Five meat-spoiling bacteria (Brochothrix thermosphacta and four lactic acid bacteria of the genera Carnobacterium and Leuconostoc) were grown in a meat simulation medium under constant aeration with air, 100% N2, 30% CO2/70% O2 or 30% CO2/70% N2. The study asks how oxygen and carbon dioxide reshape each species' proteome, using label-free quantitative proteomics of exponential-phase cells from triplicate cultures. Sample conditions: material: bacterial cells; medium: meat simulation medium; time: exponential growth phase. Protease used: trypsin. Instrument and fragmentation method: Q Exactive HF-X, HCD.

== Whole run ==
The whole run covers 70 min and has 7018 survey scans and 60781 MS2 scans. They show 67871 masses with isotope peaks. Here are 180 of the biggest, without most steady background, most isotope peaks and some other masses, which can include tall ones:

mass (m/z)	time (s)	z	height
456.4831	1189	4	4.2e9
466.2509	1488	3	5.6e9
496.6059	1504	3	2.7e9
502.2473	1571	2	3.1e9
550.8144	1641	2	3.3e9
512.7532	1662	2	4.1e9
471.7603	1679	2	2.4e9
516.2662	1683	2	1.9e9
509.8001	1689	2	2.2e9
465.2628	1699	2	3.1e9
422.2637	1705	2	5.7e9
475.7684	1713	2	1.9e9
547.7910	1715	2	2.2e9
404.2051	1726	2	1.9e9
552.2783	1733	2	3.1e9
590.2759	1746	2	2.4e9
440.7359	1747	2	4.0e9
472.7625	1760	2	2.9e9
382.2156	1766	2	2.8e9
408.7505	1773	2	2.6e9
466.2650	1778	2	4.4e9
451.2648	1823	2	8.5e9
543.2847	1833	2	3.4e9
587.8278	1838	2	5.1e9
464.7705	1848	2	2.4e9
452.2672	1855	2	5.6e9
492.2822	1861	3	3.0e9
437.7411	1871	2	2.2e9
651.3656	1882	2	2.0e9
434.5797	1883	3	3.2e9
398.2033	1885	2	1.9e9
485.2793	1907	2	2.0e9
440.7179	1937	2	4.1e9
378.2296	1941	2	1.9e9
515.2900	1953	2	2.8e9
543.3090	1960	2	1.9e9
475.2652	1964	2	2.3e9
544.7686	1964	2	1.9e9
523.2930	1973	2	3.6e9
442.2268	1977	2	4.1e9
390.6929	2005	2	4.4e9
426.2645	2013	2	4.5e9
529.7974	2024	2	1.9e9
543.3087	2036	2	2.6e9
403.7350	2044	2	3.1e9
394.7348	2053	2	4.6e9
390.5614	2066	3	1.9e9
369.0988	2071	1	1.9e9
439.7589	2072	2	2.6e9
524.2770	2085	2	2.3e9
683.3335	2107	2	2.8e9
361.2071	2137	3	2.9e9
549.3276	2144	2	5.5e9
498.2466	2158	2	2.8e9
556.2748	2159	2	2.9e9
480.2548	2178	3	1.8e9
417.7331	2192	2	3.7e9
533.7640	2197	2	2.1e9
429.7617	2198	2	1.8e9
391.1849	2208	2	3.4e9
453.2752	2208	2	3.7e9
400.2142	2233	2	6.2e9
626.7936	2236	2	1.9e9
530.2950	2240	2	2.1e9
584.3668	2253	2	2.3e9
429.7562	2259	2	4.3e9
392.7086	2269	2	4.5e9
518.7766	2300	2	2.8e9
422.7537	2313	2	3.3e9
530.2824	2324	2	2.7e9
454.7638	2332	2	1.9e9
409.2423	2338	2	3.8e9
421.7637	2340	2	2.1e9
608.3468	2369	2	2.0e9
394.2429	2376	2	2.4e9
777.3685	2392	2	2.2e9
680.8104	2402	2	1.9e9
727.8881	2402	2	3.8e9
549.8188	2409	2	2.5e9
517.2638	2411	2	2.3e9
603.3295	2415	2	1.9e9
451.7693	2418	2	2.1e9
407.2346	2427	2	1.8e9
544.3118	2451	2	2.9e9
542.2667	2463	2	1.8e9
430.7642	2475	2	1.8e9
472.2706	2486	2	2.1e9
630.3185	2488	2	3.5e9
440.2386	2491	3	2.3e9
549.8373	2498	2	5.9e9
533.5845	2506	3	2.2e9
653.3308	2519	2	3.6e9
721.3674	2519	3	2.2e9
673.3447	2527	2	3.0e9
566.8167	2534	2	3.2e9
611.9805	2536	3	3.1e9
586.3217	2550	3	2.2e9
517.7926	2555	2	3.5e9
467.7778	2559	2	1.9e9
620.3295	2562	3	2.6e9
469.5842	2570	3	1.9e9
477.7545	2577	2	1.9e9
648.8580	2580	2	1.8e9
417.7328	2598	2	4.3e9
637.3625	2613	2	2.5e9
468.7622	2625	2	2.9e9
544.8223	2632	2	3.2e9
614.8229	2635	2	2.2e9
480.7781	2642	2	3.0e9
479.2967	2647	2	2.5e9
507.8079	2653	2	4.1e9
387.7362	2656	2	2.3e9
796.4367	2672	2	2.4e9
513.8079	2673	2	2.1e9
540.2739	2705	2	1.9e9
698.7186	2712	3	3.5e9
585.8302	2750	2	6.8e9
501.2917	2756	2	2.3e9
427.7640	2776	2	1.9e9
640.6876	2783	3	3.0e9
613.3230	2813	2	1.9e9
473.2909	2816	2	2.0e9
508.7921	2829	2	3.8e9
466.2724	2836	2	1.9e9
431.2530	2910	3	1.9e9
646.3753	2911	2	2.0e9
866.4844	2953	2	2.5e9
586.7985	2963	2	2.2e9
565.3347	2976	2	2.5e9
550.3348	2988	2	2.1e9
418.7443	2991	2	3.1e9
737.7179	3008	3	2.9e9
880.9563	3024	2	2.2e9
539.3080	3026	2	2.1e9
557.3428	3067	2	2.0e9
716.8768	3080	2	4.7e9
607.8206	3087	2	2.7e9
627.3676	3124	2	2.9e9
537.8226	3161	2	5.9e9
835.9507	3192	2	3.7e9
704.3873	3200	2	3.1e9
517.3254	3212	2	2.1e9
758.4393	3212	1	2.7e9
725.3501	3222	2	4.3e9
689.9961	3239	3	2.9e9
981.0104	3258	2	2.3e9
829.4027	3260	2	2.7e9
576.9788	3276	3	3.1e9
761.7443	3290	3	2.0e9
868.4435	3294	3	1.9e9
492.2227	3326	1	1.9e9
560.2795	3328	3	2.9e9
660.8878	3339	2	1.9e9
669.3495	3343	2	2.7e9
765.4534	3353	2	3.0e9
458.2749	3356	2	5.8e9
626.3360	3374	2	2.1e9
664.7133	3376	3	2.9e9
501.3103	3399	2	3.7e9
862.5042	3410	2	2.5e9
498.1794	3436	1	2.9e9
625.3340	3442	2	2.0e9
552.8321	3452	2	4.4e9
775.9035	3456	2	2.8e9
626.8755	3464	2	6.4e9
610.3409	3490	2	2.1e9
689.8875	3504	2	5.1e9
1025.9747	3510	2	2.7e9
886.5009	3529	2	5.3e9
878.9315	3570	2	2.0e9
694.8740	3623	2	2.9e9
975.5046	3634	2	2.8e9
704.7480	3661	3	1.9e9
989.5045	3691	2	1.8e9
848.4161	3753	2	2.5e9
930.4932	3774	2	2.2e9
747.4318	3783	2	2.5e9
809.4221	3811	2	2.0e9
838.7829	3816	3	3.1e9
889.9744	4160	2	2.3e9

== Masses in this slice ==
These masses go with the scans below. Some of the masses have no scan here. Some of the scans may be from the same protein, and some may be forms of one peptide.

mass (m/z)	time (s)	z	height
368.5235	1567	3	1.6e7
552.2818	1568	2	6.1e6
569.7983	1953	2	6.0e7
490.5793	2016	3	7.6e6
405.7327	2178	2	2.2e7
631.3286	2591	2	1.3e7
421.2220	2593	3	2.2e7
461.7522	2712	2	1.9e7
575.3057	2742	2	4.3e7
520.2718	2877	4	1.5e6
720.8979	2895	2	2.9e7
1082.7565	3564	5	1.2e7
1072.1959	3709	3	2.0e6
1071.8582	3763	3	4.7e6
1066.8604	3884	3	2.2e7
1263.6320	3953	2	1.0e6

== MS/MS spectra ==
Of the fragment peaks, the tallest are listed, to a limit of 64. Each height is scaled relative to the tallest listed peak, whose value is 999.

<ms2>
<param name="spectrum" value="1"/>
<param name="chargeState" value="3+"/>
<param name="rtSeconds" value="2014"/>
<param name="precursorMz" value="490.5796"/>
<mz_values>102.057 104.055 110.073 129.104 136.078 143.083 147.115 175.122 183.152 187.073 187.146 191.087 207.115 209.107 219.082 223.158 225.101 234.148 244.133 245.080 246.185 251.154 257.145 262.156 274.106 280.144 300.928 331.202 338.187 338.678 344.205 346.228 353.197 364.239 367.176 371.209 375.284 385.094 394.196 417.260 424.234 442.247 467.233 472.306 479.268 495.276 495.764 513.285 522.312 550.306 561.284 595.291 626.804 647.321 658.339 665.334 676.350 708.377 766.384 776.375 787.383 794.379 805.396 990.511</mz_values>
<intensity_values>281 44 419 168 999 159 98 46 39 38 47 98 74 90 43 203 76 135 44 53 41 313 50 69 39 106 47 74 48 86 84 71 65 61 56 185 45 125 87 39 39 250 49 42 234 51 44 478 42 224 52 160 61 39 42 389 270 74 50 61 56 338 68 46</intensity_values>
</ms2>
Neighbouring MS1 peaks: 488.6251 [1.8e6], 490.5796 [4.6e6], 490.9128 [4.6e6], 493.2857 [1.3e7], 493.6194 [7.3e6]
Suggested sequence: HLLDADEYAAHSK
Est. probability: 0.99
From: Nucleoside triphosphate/diphosphate phosphatase (KII88_01125, A0AB35FWZ2)
Identified fragments: {"147.115": "y1", "234.148": "y2", "371.209": "y3", "442.247": "y4", "513.285": "y5", "257.145": "y5²⁺", "676.350": "y6", "338.678": "y6²⁺", "805.396": "y7", "251.154": "b2", "364.239": "b3", "479.268": "b4", "550.306": "b5", "665.334": "b6", "794.379": "b7", "129.104": "y1-H2O", "353.197": "y3-H2O", "424.234": "y4-H2O", "495.276": "y5-H2O", "658.339": "y6-H2O", "787.383": "y7-H2O", "394.196": "y7-H2O²⁺", "346.228": "b3-H2O", "647.321": "b6-H2O", "776.375": "b7-H2O", "223.158": "a2", "522.312": "a5", "766.384": "a7", "143.083": "int. AA", "187.073": "int. DA", "209.107": "int. AH", "225.101": "int. HS", "245.080": "int. DE", "280.144": "int. AAH", "367.176": "int. AAHS", "102.057": "imm. E", "110.073": "imm. H", "136.078": "imm. Y"}

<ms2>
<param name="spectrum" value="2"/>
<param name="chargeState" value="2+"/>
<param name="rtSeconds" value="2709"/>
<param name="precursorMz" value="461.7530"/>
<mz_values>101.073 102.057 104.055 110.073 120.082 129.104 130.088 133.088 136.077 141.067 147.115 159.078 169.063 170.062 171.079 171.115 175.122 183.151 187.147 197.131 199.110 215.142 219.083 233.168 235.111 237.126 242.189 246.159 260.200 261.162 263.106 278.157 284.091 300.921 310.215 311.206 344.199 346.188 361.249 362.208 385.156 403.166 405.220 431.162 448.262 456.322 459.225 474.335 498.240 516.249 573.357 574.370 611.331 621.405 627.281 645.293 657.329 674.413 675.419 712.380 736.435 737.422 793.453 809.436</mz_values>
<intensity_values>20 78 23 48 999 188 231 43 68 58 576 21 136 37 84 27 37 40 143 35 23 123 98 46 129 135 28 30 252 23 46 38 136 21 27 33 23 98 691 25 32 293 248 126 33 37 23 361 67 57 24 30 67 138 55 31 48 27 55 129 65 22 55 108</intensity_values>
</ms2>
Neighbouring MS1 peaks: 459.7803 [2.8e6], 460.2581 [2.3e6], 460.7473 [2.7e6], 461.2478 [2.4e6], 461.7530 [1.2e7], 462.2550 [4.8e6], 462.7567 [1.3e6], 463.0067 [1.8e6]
Suggested sequence: EGDFITIK
Est. probability: 0.99
From: Nucleoside triphosphate/diphosphate phosphatase (KII88_01125, A0AB35FWZ2)
Identified fragments: {"147.115": "y1", "260.200": "y2", "361.249": "y3", "474.335": "y4", "621.405": "y5", "311.206": "y5²⁺", "736.435": "y6", "793.453": "y7", "129.104": "y1-H2O", "130.088": "y1-NH3", "242.189": "y2-H2O", "456.322": "y4-H2O", "169.063": "b2-H2O", "284.091": "b3-H2O", "431.162": "b4-H2O", "645.293": "b6-H2O", "102.057": "a1", "159.078": "a2", "187.147": "int. IT-CO", "197.131": "int. IT-H2O", "215.142": "int. IT", "233.168": "int. FI-CO", "235.111": "int. DF-CO", "261.162": "int. FI", "263.106": "int. DF", "120.082": "imm. F"}

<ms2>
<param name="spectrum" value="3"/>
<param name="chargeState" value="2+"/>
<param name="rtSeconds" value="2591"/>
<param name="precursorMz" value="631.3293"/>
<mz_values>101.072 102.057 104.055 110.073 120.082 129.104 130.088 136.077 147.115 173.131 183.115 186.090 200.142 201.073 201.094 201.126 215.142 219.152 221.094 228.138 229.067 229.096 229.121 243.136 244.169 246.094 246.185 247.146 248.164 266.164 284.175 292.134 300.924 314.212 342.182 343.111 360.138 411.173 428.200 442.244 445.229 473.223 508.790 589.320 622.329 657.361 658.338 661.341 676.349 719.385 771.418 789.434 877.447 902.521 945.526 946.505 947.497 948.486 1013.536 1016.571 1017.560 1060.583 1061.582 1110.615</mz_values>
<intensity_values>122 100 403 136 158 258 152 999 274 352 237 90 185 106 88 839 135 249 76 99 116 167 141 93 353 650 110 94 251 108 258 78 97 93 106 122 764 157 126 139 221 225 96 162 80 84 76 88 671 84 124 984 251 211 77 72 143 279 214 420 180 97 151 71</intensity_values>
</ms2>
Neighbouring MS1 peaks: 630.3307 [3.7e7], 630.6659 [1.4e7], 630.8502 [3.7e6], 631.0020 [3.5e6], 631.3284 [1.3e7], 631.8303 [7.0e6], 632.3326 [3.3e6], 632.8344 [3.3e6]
Suggested sequence: MNNIISFGTHK
Est. probability: 0.99
From: Demethylmenaquinone methyltransferase (ubiE, A0AB35FW76)
Identified fragments: {"147.115": "y1", "284.175": "y2", "442.244": "y4", "589.320": "y5", "676.349": "y6", "789.434": "y7", "902.521": "y8", "1016.571": "y9", "508.790": "y9²⁺", "246.094": "b2", "360.138": "b3", "473.223": "b4", "129.104": "y1-H2O", "130.088": "y1-NH3", "266.164": "y2-H2O", "658.338": "y6-H2O", "771.418": "y7-H2O", "229.067": "b2-NH3", "343.111": "b3-NH3", "445.229": "a4", "622.329": "prec-H2O²⁺", "173.131": "int. IS-CO", "183.115": "int. IS-H2O", "200.142": "int. NI-CO", "201.126": "int. IS", "228.138": "int. NI", "229.096": "int. NN", "292.134": "int. SFG", "314.212": "int. IIS", "342.182": "int. NNI", "104.055": "imm. M", "110.073": "imm. H", "120.082": "imm. F"}

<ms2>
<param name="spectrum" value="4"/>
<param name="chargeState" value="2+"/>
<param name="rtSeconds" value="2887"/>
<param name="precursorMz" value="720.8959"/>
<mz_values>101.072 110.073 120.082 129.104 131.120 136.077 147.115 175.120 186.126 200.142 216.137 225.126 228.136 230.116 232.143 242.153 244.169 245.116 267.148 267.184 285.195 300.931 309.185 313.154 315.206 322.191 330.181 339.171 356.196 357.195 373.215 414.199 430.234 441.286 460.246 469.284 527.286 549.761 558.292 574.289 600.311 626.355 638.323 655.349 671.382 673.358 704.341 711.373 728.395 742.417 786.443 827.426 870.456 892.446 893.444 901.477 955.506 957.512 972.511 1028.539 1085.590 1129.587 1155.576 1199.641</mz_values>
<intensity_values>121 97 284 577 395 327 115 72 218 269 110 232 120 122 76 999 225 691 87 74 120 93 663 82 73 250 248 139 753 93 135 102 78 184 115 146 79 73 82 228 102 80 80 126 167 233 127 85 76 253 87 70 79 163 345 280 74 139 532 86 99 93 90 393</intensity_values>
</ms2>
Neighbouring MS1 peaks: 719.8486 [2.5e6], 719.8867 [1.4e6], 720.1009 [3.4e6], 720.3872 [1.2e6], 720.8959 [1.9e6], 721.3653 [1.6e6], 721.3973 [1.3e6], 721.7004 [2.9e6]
Suggested sequence: LQNIADIVNSKPE
Est. probability: 0.99
From: Helix-turn-helix transcriptional regulator (KII88_07270, A0AB35G171)
Identified fragments: {"245.116": "y2", "373.215": "y3", "460.246": "y4", "574.289": "y5", "673.358": "y6", "786.443": "y7", "901.477": "y8", "972.511": "y9", "1085.590": "y10", "1199.641": "y11", "242.153": "b2", "356.196": "b3", "469.284": "b4", "655.349": "b6", "225.126": "b2-NH3", "339.171": "b3-NH3", "638.323": "b6-NH3", "441.286": "a4", "200.142": "int. NI-CO", "216.137": "int. SK", "228.136": "int. NI", "330.181": "int. NSK", "101.072": "imm. Q"}
Apparently also in the isolation window: AGTMTTVHAYTASQALQDAPK (3+), giving y1 147.115, b3 230.116, y2 244.169, y3 315.206, y4 430.234, y5 558.292, y6 671.382, y7 742.417, y9 957.512

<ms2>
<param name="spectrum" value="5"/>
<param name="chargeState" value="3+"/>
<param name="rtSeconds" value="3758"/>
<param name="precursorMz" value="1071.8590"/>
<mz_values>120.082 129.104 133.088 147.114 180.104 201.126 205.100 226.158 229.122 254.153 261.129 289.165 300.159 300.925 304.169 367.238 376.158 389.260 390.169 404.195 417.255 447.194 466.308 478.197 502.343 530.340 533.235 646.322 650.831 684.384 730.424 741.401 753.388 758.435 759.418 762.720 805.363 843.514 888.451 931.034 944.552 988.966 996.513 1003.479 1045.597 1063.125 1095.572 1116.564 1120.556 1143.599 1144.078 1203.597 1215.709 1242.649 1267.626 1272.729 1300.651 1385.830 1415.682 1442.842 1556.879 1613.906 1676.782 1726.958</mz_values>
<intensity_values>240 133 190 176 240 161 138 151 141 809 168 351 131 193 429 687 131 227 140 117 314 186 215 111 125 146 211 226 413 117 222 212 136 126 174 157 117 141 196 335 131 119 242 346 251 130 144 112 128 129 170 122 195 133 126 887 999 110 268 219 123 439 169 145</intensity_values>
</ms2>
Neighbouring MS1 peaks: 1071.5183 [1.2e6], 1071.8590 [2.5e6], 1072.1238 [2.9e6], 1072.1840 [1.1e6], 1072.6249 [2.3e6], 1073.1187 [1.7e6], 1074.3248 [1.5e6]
Suggested sequence: LM(ox)DALNMKPYELFGSADPSIDELLEDNR as its M+1 isotope
Est. probability: 0.99
From: Helix-turn-helix transcriptional regulator (KII88_07270, A0AB35G171)
Identified fragments: {"289.165": "y2", "404.195": "y3", "533.235": "y4", "646.322": "y5", "888.451": "y7", "1003.479": "y8", "1116.564": "y9", "1203.597": "y10", "1300.651": "y11", "650.831": "y11²⁺", "1415.682": "y12", "261.129": "b2", "376.158": "b3", "447.194": "b4", "805.363": "b7", "741.401": "y6-H2O", "300.159": "int. DAL", "390.169": "int. PYE", "120.082": "imm. F"}

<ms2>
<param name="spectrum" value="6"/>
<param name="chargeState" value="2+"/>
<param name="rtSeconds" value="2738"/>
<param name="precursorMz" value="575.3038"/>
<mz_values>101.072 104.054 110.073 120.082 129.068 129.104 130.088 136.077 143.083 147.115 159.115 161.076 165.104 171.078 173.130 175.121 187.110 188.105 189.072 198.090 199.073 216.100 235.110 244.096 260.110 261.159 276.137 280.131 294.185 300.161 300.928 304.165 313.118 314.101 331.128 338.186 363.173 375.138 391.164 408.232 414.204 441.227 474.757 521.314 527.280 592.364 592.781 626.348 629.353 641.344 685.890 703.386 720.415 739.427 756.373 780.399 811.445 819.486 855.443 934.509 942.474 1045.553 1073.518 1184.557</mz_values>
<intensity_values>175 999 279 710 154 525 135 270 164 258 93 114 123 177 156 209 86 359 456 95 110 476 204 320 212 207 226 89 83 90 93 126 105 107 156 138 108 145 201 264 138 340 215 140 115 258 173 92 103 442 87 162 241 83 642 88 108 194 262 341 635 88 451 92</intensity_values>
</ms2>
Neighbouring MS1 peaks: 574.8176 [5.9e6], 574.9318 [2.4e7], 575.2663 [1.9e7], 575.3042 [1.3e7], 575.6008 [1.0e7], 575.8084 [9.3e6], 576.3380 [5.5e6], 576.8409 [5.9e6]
Suggested sequence: NTDVQALFNK
Est. probability: 0.99
From: Demethylmenaquinone methyltransferase (ubiE, A0AB35FW76)
Identified fragments: {"147.115": "y1", "261.159": "y2", "408.232": "y3", "521.314": "y4", "720.415": "y6", "819.486": "y7", "934.509": "y8", "216.100": "b2", "331.128": "b3", "129.104": "y1-H2O", "130.088": "y1-NH3", "703.386": "y6-NH3", "198.090": "b2-H2O", "199.073": "b2-NH3", "313.118": "b3-H2O", "314.101": "b3-NH3", "188.105": "a2", "414.204": "int. DVQA", "101.072": "imm. Q", "120.082": "imm. F"}
Apparently also in the isolation window: MGADFQMSVDSIHER (3+), giving y1 175.121, b2 189.072, b3 260.110, y2 304.165, b4 375.138, y3 441.227, y5 641.344, y6 756.373, y7 855.443, y8 942.474, y9 1073.518

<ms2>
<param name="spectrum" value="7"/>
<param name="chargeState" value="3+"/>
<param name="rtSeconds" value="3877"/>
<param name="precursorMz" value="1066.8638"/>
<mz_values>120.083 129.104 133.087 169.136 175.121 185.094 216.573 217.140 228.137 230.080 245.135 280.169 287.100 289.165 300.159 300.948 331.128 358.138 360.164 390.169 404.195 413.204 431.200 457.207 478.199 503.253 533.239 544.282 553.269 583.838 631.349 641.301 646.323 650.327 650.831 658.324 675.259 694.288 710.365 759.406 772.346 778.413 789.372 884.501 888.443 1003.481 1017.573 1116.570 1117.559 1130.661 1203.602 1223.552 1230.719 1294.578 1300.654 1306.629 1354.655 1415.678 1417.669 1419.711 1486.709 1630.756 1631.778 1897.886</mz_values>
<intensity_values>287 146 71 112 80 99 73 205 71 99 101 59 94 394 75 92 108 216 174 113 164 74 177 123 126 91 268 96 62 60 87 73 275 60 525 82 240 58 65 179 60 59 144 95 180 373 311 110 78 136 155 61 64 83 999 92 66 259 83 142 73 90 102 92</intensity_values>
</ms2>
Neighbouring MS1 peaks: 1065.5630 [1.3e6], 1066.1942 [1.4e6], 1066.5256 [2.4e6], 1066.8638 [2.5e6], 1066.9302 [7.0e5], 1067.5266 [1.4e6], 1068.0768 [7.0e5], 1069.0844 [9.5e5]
Suggested sequence: LMDALNMKPYELFGSADPSIDELLEDNR as its M+2 isotope
Est. probability: 0.99
From: Helix-turn-helix transcriptional regulator (KII88_07270, A0AB35G171)
Identified fragments: {"175.121": "y1", "289.165": "y2", "404.195": "y3", "533.239": "y4", "646.323": "y5", "759.406": "y6", "888.443": "y7", "1003.481": "y8", "1116.570": "y9", "1203.602": "y10", "1300.654": "y11", "650.831": "y11²⁺", "1415.678": "y12", "1486.709": "y13", "1630.756": "y15", "245.135": "b2", "360.164": "b3", "431.200": "b4", "544.282": "b5", "658.324": "b6", "789.372": "b7", "1306.629": "b11", "1419.711": "b12", "710.365": "b12²⁺", "641.301": "b6-NH3", "772.346": "b7-NH3", "217.140": "a2", "185.094": "int. PS", "228.137": "int. LN", "230.080": "int. DN", "300.159": "int. DAL", "331.128": "int. GSAD", "390.169": "int. PYE", "413.204": "int. DPSI", "503.253": "int. PYEL", "553.269": "int. YELF", "650.327": "int. PYELF", "120.083": "imm. F"}

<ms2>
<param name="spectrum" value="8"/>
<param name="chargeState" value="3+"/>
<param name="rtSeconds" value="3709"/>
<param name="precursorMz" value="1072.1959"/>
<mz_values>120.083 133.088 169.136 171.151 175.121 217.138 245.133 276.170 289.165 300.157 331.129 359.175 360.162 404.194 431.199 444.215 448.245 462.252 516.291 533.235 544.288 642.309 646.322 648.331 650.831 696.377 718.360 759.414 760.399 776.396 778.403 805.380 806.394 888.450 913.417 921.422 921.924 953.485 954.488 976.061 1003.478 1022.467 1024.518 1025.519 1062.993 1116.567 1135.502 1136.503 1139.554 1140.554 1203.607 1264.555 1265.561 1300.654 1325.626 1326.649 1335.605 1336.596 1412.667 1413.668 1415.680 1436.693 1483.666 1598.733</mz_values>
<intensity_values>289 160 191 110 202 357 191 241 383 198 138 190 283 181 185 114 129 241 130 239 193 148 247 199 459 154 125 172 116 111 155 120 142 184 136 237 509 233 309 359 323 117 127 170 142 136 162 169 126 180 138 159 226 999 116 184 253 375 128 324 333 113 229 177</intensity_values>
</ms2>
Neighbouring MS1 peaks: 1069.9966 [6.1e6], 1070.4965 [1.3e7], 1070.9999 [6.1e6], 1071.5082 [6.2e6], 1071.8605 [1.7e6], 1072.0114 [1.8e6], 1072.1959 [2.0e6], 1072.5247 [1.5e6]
Suggested sequence: LMDALNM(ox)KPYELFGSADPSIDELLEDNR as its M+2 isotope
Est. probability: 0.95
From: Helix-turn-helix transcriptional regulator (KII88_07270, A0AB35G171)
Identified fragments: {"175.121": "y1", "289.165": "y2", "404.194": "y3", "533.235": "y4", "646.322": "y5", "759.414": "y6", "888.450": "y7", "1003.478": "y8", "1116.567": "y9", "1203.607": "y10", "1300.654": "y11", "650.831": "y11²⁺", "1415.680": "y12", "1140.554": "y20²⁺", "245.133": "b2", "360.162": "b3", "431.199": "b4", "544.288": "b5", "718.360": "b12²⁺", "217.138": "a2", "516.291": "a5", "300.157": "int. DAL", "331.129": "int. GSAD", "120.083": "imm. F"}

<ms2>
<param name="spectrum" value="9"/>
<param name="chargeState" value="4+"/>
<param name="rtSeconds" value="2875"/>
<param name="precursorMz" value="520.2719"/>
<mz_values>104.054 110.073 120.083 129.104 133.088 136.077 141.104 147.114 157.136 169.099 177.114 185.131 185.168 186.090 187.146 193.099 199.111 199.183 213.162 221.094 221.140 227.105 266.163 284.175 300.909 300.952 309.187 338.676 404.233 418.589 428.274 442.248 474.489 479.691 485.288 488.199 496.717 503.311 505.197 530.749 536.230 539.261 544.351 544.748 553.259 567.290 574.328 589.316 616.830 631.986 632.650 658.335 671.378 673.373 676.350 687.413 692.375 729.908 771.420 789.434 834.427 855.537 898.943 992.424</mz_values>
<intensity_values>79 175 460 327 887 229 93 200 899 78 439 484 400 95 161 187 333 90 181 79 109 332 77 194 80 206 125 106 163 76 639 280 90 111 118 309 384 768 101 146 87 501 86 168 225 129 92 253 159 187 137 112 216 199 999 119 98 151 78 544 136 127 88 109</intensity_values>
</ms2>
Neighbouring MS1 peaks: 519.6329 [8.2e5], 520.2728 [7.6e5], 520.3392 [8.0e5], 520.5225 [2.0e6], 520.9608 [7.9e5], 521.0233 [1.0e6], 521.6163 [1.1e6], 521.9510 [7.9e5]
Against scan 3, the neutral mass is about 816.41 Da heavier. Recurring here: scan 3's y1, y2, y4, y5, y6 and y7.
Suggested sequence: IAPEYDKMNNIISFGTHK
Est. probability: 0.99
From: Demethylmenaquinone methyltransferase (ubiE, A0AB35FW76)
Identified fragments: {"147.114": "y1", "284.175": "y2", "442.248": "y4", "589.316": "y5", "676.350": "y6", "338.676": "y6²⁺", "789.434": "y7", "834.427": "y14²⁺", "898.943": "y15²⁺", "631.986": "y16³⁺", "185.131": "b2", "129.104": "y1-H2O", "266.163": "y2-H2O", "658.335": "y6-H2O", "771.420": "y7-H2O", "157.136": "a2", "505.197": "int. PEYD", "104.054": "imm. M", "110.073": "imm. H", "120.083": "imm. F", "136.077": "imm. Y"}

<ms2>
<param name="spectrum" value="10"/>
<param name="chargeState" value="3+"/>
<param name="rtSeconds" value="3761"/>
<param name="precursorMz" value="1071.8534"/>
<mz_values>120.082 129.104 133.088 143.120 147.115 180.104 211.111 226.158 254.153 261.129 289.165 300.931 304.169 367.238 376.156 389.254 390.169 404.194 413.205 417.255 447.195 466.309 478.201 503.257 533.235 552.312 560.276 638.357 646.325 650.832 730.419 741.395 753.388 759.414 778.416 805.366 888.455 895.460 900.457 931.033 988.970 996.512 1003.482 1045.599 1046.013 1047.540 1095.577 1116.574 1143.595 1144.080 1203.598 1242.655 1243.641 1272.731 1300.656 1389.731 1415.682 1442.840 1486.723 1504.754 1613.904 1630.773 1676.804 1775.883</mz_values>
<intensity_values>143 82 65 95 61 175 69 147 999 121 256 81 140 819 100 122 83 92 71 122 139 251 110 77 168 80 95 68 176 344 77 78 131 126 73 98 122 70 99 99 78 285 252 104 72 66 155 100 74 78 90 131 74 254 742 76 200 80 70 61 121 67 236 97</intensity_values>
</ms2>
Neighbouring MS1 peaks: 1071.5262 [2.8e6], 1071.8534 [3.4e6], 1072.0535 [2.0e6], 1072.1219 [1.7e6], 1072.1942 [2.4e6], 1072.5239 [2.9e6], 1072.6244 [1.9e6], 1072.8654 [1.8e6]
Suggested sequence: LM(ox)DALNMKPYELFGSADPSIDELLEDNR as its M+1 isotope
Est. probability: 0.90
Lower-ranked matches: LM(ox)DALN(deam)MKPYELFGSADPSIDELLEDNR (0.05)
The extra dalton could be deamidation or an isotope peak.
From: Helix-turn-helix transcriptional regulator (KII88_07270, A0AB35G171)
Identified fragments (best match): {"289.165": "y2", "404.194": "y3", "533.235": "y4", "646.325": "y5", "759.414": "y6", "888.455": "y7", "1003.482": "y8", "1116.574": "y9", "1203.598": "y10", "1300.656": "y11", "650.832": "y11²⁺", "1415.682": "y12", "1486.723": "y13", "1630.773": "y15", "261.129": "b2", "376.156": "b3", "447.195": "b4", "560.276": "b5", "805.366": "b7", "741.395": "y6-H2O", "390.169": "int. PYE", "413.205": "int. DPSI", "503.257": "int. PYEL", "120.082": "imm. F"}

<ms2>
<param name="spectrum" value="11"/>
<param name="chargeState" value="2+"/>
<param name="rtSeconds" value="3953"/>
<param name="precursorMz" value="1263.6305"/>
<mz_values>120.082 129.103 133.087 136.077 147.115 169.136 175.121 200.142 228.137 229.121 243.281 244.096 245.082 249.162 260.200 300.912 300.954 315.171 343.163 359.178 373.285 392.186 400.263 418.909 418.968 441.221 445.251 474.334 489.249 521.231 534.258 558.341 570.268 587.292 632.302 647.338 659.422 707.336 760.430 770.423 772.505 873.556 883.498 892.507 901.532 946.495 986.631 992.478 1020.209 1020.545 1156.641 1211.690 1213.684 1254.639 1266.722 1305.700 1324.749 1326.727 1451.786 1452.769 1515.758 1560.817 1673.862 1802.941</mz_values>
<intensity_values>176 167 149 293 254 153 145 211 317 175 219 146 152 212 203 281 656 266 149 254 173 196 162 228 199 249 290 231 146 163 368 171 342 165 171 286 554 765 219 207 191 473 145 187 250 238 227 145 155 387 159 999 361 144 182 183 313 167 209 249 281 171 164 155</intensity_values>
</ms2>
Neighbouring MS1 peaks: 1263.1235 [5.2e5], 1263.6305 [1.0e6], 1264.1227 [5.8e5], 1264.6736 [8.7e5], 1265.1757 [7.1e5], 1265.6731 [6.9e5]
Suggested sequence: YLDETTENFM(ox)DYLTLGQTLLK as its M+2 isotope
Est. probability: 0.50
Lower-ranked matches: YLDETTEN(deam)FM(ox)DYLTLGQTLLK as its M+1 isotope (0.35)
The extra dalton could be deamidation or an isotope peak.
From: Demethylmenaquinone methyltransferase (ubiE, A0AB35FW76)
Identified fragments (best match): {"147.115": "y1", "260.200": "y2", "373.285": "y3", "474.334": "y4", "659.422": "y6", "772.505": "y7", "873.556": "y8", "986.631": "y9", "392.186": "b3", "521.231": "b4", "129.103": "y1-H2O", "249.162": "a2", "120.082": "imm. F", "136.077": "imm. Y"}

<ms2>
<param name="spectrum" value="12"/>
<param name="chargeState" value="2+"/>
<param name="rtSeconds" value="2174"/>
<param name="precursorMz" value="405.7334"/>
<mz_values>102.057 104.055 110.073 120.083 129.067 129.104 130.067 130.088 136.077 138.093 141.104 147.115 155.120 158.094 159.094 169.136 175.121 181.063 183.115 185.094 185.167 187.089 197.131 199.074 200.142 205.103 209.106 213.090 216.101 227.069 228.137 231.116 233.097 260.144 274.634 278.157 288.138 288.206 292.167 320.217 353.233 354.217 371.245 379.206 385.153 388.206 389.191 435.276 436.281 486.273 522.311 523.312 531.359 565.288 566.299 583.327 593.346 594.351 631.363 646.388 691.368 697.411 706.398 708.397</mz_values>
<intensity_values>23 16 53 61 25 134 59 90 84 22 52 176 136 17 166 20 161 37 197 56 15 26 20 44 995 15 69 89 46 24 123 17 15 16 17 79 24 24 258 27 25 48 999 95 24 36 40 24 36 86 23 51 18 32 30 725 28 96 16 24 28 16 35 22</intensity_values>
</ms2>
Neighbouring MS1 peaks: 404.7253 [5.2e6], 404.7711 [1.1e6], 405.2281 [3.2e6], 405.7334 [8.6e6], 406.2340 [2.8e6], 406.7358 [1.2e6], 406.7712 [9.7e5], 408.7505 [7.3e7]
Suggested sequence: NLPDPVR
Est. probability: 0.90
From: Demethylmenaquinone methyltransferase (ubiE, A0AB35FW76)
Identified fragments: {"175.121": "y1", "371.245": "y3", "486.273": "y4", "583.327": "y5", "292.167": "y5²⁺", "228.137": "b2", "158.094": "y1-NH3", "353.233": "y3-H2O", "354.217": "y3-NH3", "566.299": "y5-NH3", "200.142": "a2", "169.136": "int. PV-CO", "185.094": "int. PD-CO", "197.131": "int. PV", "213.090": "int. PD"}

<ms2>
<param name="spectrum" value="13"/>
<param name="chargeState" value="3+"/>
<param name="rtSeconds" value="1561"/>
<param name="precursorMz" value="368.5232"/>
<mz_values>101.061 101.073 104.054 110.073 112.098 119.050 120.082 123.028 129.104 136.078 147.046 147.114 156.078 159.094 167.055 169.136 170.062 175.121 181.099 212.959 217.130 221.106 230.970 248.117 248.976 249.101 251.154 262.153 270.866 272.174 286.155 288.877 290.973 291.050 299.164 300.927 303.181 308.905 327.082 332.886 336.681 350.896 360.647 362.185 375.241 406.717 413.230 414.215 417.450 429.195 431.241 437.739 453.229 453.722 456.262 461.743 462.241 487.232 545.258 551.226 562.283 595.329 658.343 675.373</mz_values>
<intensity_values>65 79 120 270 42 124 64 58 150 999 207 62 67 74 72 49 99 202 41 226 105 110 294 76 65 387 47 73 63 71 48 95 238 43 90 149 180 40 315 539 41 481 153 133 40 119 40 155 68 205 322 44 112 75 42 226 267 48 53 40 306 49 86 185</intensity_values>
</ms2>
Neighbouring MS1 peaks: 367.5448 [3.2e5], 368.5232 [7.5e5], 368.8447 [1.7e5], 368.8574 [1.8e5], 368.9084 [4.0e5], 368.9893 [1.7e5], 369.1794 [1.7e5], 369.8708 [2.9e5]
Suggested sequence: YQHLMQQR
Est. probability: 0.99
From: Nucleoside triphosphate/diphosphate phosphatase (KII88_01125, A0AB35FWZ2)
Identified fragments: {"175.121": "y1", "303.181": "y2", "431.241": "y3", "562.283": "y4", "675.373": "y5", "406.717": "y6²⁺", "429.195": "b3", "286.155": "y2-NH3", "413.230": "y3-H2O", "414.215": "y3-NH3", "545.258": "y4-NH3", "658.343": "y5-NH3", "462.241": "y7-NH3²⁺", "101.073": "imm. Q", "104.054": "imm. M", "110.073": "imm. H", "136.078": "imm. Y"}

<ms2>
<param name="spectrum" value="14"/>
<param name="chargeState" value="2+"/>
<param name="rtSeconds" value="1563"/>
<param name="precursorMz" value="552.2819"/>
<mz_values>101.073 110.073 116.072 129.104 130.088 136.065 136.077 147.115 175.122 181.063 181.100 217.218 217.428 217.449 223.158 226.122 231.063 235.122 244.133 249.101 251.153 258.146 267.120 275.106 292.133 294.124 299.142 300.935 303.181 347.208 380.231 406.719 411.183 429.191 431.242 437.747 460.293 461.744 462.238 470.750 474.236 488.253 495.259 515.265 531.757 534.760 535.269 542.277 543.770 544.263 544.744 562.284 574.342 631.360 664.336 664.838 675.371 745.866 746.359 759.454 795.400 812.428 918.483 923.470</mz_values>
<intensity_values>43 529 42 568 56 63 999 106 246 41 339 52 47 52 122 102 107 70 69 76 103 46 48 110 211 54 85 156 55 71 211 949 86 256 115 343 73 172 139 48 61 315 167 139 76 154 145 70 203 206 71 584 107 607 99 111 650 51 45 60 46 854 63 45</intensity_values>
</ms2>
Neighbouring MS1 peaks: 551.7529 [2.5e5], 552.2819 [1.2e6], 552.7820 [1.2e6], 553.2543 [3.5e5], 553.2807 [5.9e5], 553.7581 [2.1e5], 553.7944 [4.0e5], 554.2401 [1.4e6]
The same neutral mass as scan 13, at another charge and at about the same time. Shared peaks include that scan's b3, y1, y2, y3, y4, y5 and y6²⁺.
Suggested sequence: YQHLMQQR
Est. probability: 0.99
From: Nucleoside triphosphate/diphosphate phosphatase (KII88_01125, A0AB35FWZ2)
Identified fragments: {"175.122": "y1", "303.181": "y2", "431.242": "y3", "562.284": "y4", "675.371": "y5", "812.428": "y6", "406.719": "y6²⁺", "470.750": "y7²⁺", "292.133": "b2", "429.191": "b3", "542.277": "b4", "795.400": "y6-NH3", "923.470": "y7-NH3", "462.238": "y7-NH3²⁺", "275.106": "b2-NH3", "411.183": "b3-H2O", "543.770": "prec-NH3²⁺", "223.158": "int. HL-CO", "251.153": "int. HL", "101.073": "imm. Q", "110.073": "imm. H", "136.077": "imm. Y"}

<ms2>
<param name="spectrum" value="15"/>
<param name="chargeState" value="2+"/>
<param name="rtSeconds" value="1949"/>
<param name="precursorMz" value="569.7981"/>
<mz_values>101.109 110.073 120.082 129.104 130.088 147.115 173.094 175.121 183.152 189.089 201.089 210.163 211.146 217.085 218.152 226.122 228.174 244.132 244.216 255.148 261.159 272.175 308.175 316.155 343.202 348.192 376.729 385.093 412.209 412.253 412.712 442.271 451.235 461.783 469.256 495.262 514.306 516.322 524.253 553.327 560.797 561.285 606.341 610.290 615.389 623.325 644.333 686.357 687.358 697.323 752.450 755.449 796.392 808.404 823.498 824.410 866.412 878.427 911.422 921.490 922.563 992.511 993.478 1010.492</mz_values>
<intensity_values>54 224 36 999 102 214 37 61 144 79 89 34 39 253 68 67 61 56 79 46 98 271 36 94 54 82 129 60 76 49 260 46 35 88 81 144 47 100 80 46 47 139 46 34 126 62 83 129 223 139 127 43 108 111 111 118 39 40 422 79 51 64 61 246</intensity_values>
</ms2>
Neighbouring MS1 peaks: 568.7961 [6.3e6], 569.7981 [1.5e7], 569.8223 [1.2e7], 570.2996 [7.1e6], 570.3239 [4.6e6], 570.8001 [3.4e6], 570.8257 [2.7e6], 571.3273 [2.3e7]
Suggested sequence: KVDVSDFSNK
Est. probability: 0.99
From: Demethylmenaquinone methyltransferase (ubiE, A0AB35FW76)
Identified fragments: {"147.115": "y1", "261.159": "y2", "348.192": "y3", "495.262": "y4", "610.290": "y5", "697.323": "y6", "796.392": "y7", "911.422": "y8", "1010.492": "y9", "228.174": "b2", "343.202": "b3", "442.271": "b4", "644.333": "b6", "129.104": "y1-H2O", "130.088": "y1-NH3", "244.132": "y2-NH3", "210.163": "b2-H2O", "211.146": "b2-NH3", "101.109": "a1", "560.797": "prec-H2O²⁺", "561.285": "prec-NH3²⁺", "120.082": "imm. F"}
Apparently also in the isolation window: SEVAHVANLAK (2+), giving b2 217.085, y2 218.152, b3 316.155, y5 516.322, b5 524.253, y6 615.389, b6 623.325, y7 752.450, b8 808.404, b9 921.490, y9 922.563

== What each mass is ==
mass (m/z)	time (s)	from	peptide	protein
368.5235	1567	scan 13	YQHLMQQR	Nucleoside triphosphate/diphosphate phosphatase (A0AB35FWZ2)
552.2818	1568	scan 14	YQHLMQQR	Nucleoside triphosphate/diphosphate phosphatase (A0AB35FWZ2)
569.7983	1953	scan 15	KVDVSDFSNK	ubiE
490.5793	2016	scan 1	HLLDADEYAAHSK	Nucleoside triphosphate/diphosphate phosphatase (A0AB35FWZ2)
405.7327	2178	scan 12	NLPDPVR	ubiE
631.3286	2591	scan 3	MNNIISFGTHK	ubiE
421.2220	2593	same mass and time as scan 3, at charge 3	MNNIISFGTHK	ubiE
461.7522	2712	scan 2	EGDFITIK	Nucleoside triphosphate/diphosphate phosphatase (A0AB35FWZ2)
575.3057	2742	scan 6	NTDVQALFNK	ubiE
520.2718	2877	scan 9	IAPEYDKMNNIISFGTHK	ubiE
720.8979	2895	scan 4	LQNIADIVNSKPE	Helix-turn-helix transcriptional regulator (A0AB35G171)
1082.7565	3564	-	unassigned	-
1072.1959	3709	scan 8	LMDALNM(ox)KPYELFGSADPSIDELLEDNR as its M+2 isotope	Helix-turn-helix transcriptional regulator (A0AB35G171)
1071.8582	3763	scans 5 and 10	LM(ox)DALNMKPYELFGSADPSIDELLEDNR as its M+1 isotope	Helix-turn-helix transcriptional regulator (A0AB35G171)
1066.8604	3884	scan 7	LMDALNMKPYELFGSADPSIDELLEDNR as its M+2 isotope	Helix-turn-helix transcriptional regulator (A0AB35G171)
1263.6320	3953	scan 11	YLDETTENFM(ox)DYLTLGQTLLK as its M+2 isotope (uncertain)	ubiE

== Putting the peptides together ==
- Scans 1, 2, 13 and 14: 3 peptides of Nucleoside triphosphate/diphosphate phosphatase (KII88_01125, A0AB35FWZ2). These scans cover residues 12-19, 123-135 and 177-184 of its 189 residues.
- Scans 3, 6, 9, 11, 12 and 15: 6 peptides of Demethylmenaquinone methyltransferase (ubiE, A0AB35FW76). These scans cover residues 7-34, 92-101, 130-136 and 193-213 of its 236 residues.
- Scans 4, 5, 7, 8 and 10: 2 peptides of Helix-turn-helix transcriptional regulator (KII88_07270, A0AB35G171). These scans cover residues 36-63 and 69-81 of its 81 residues.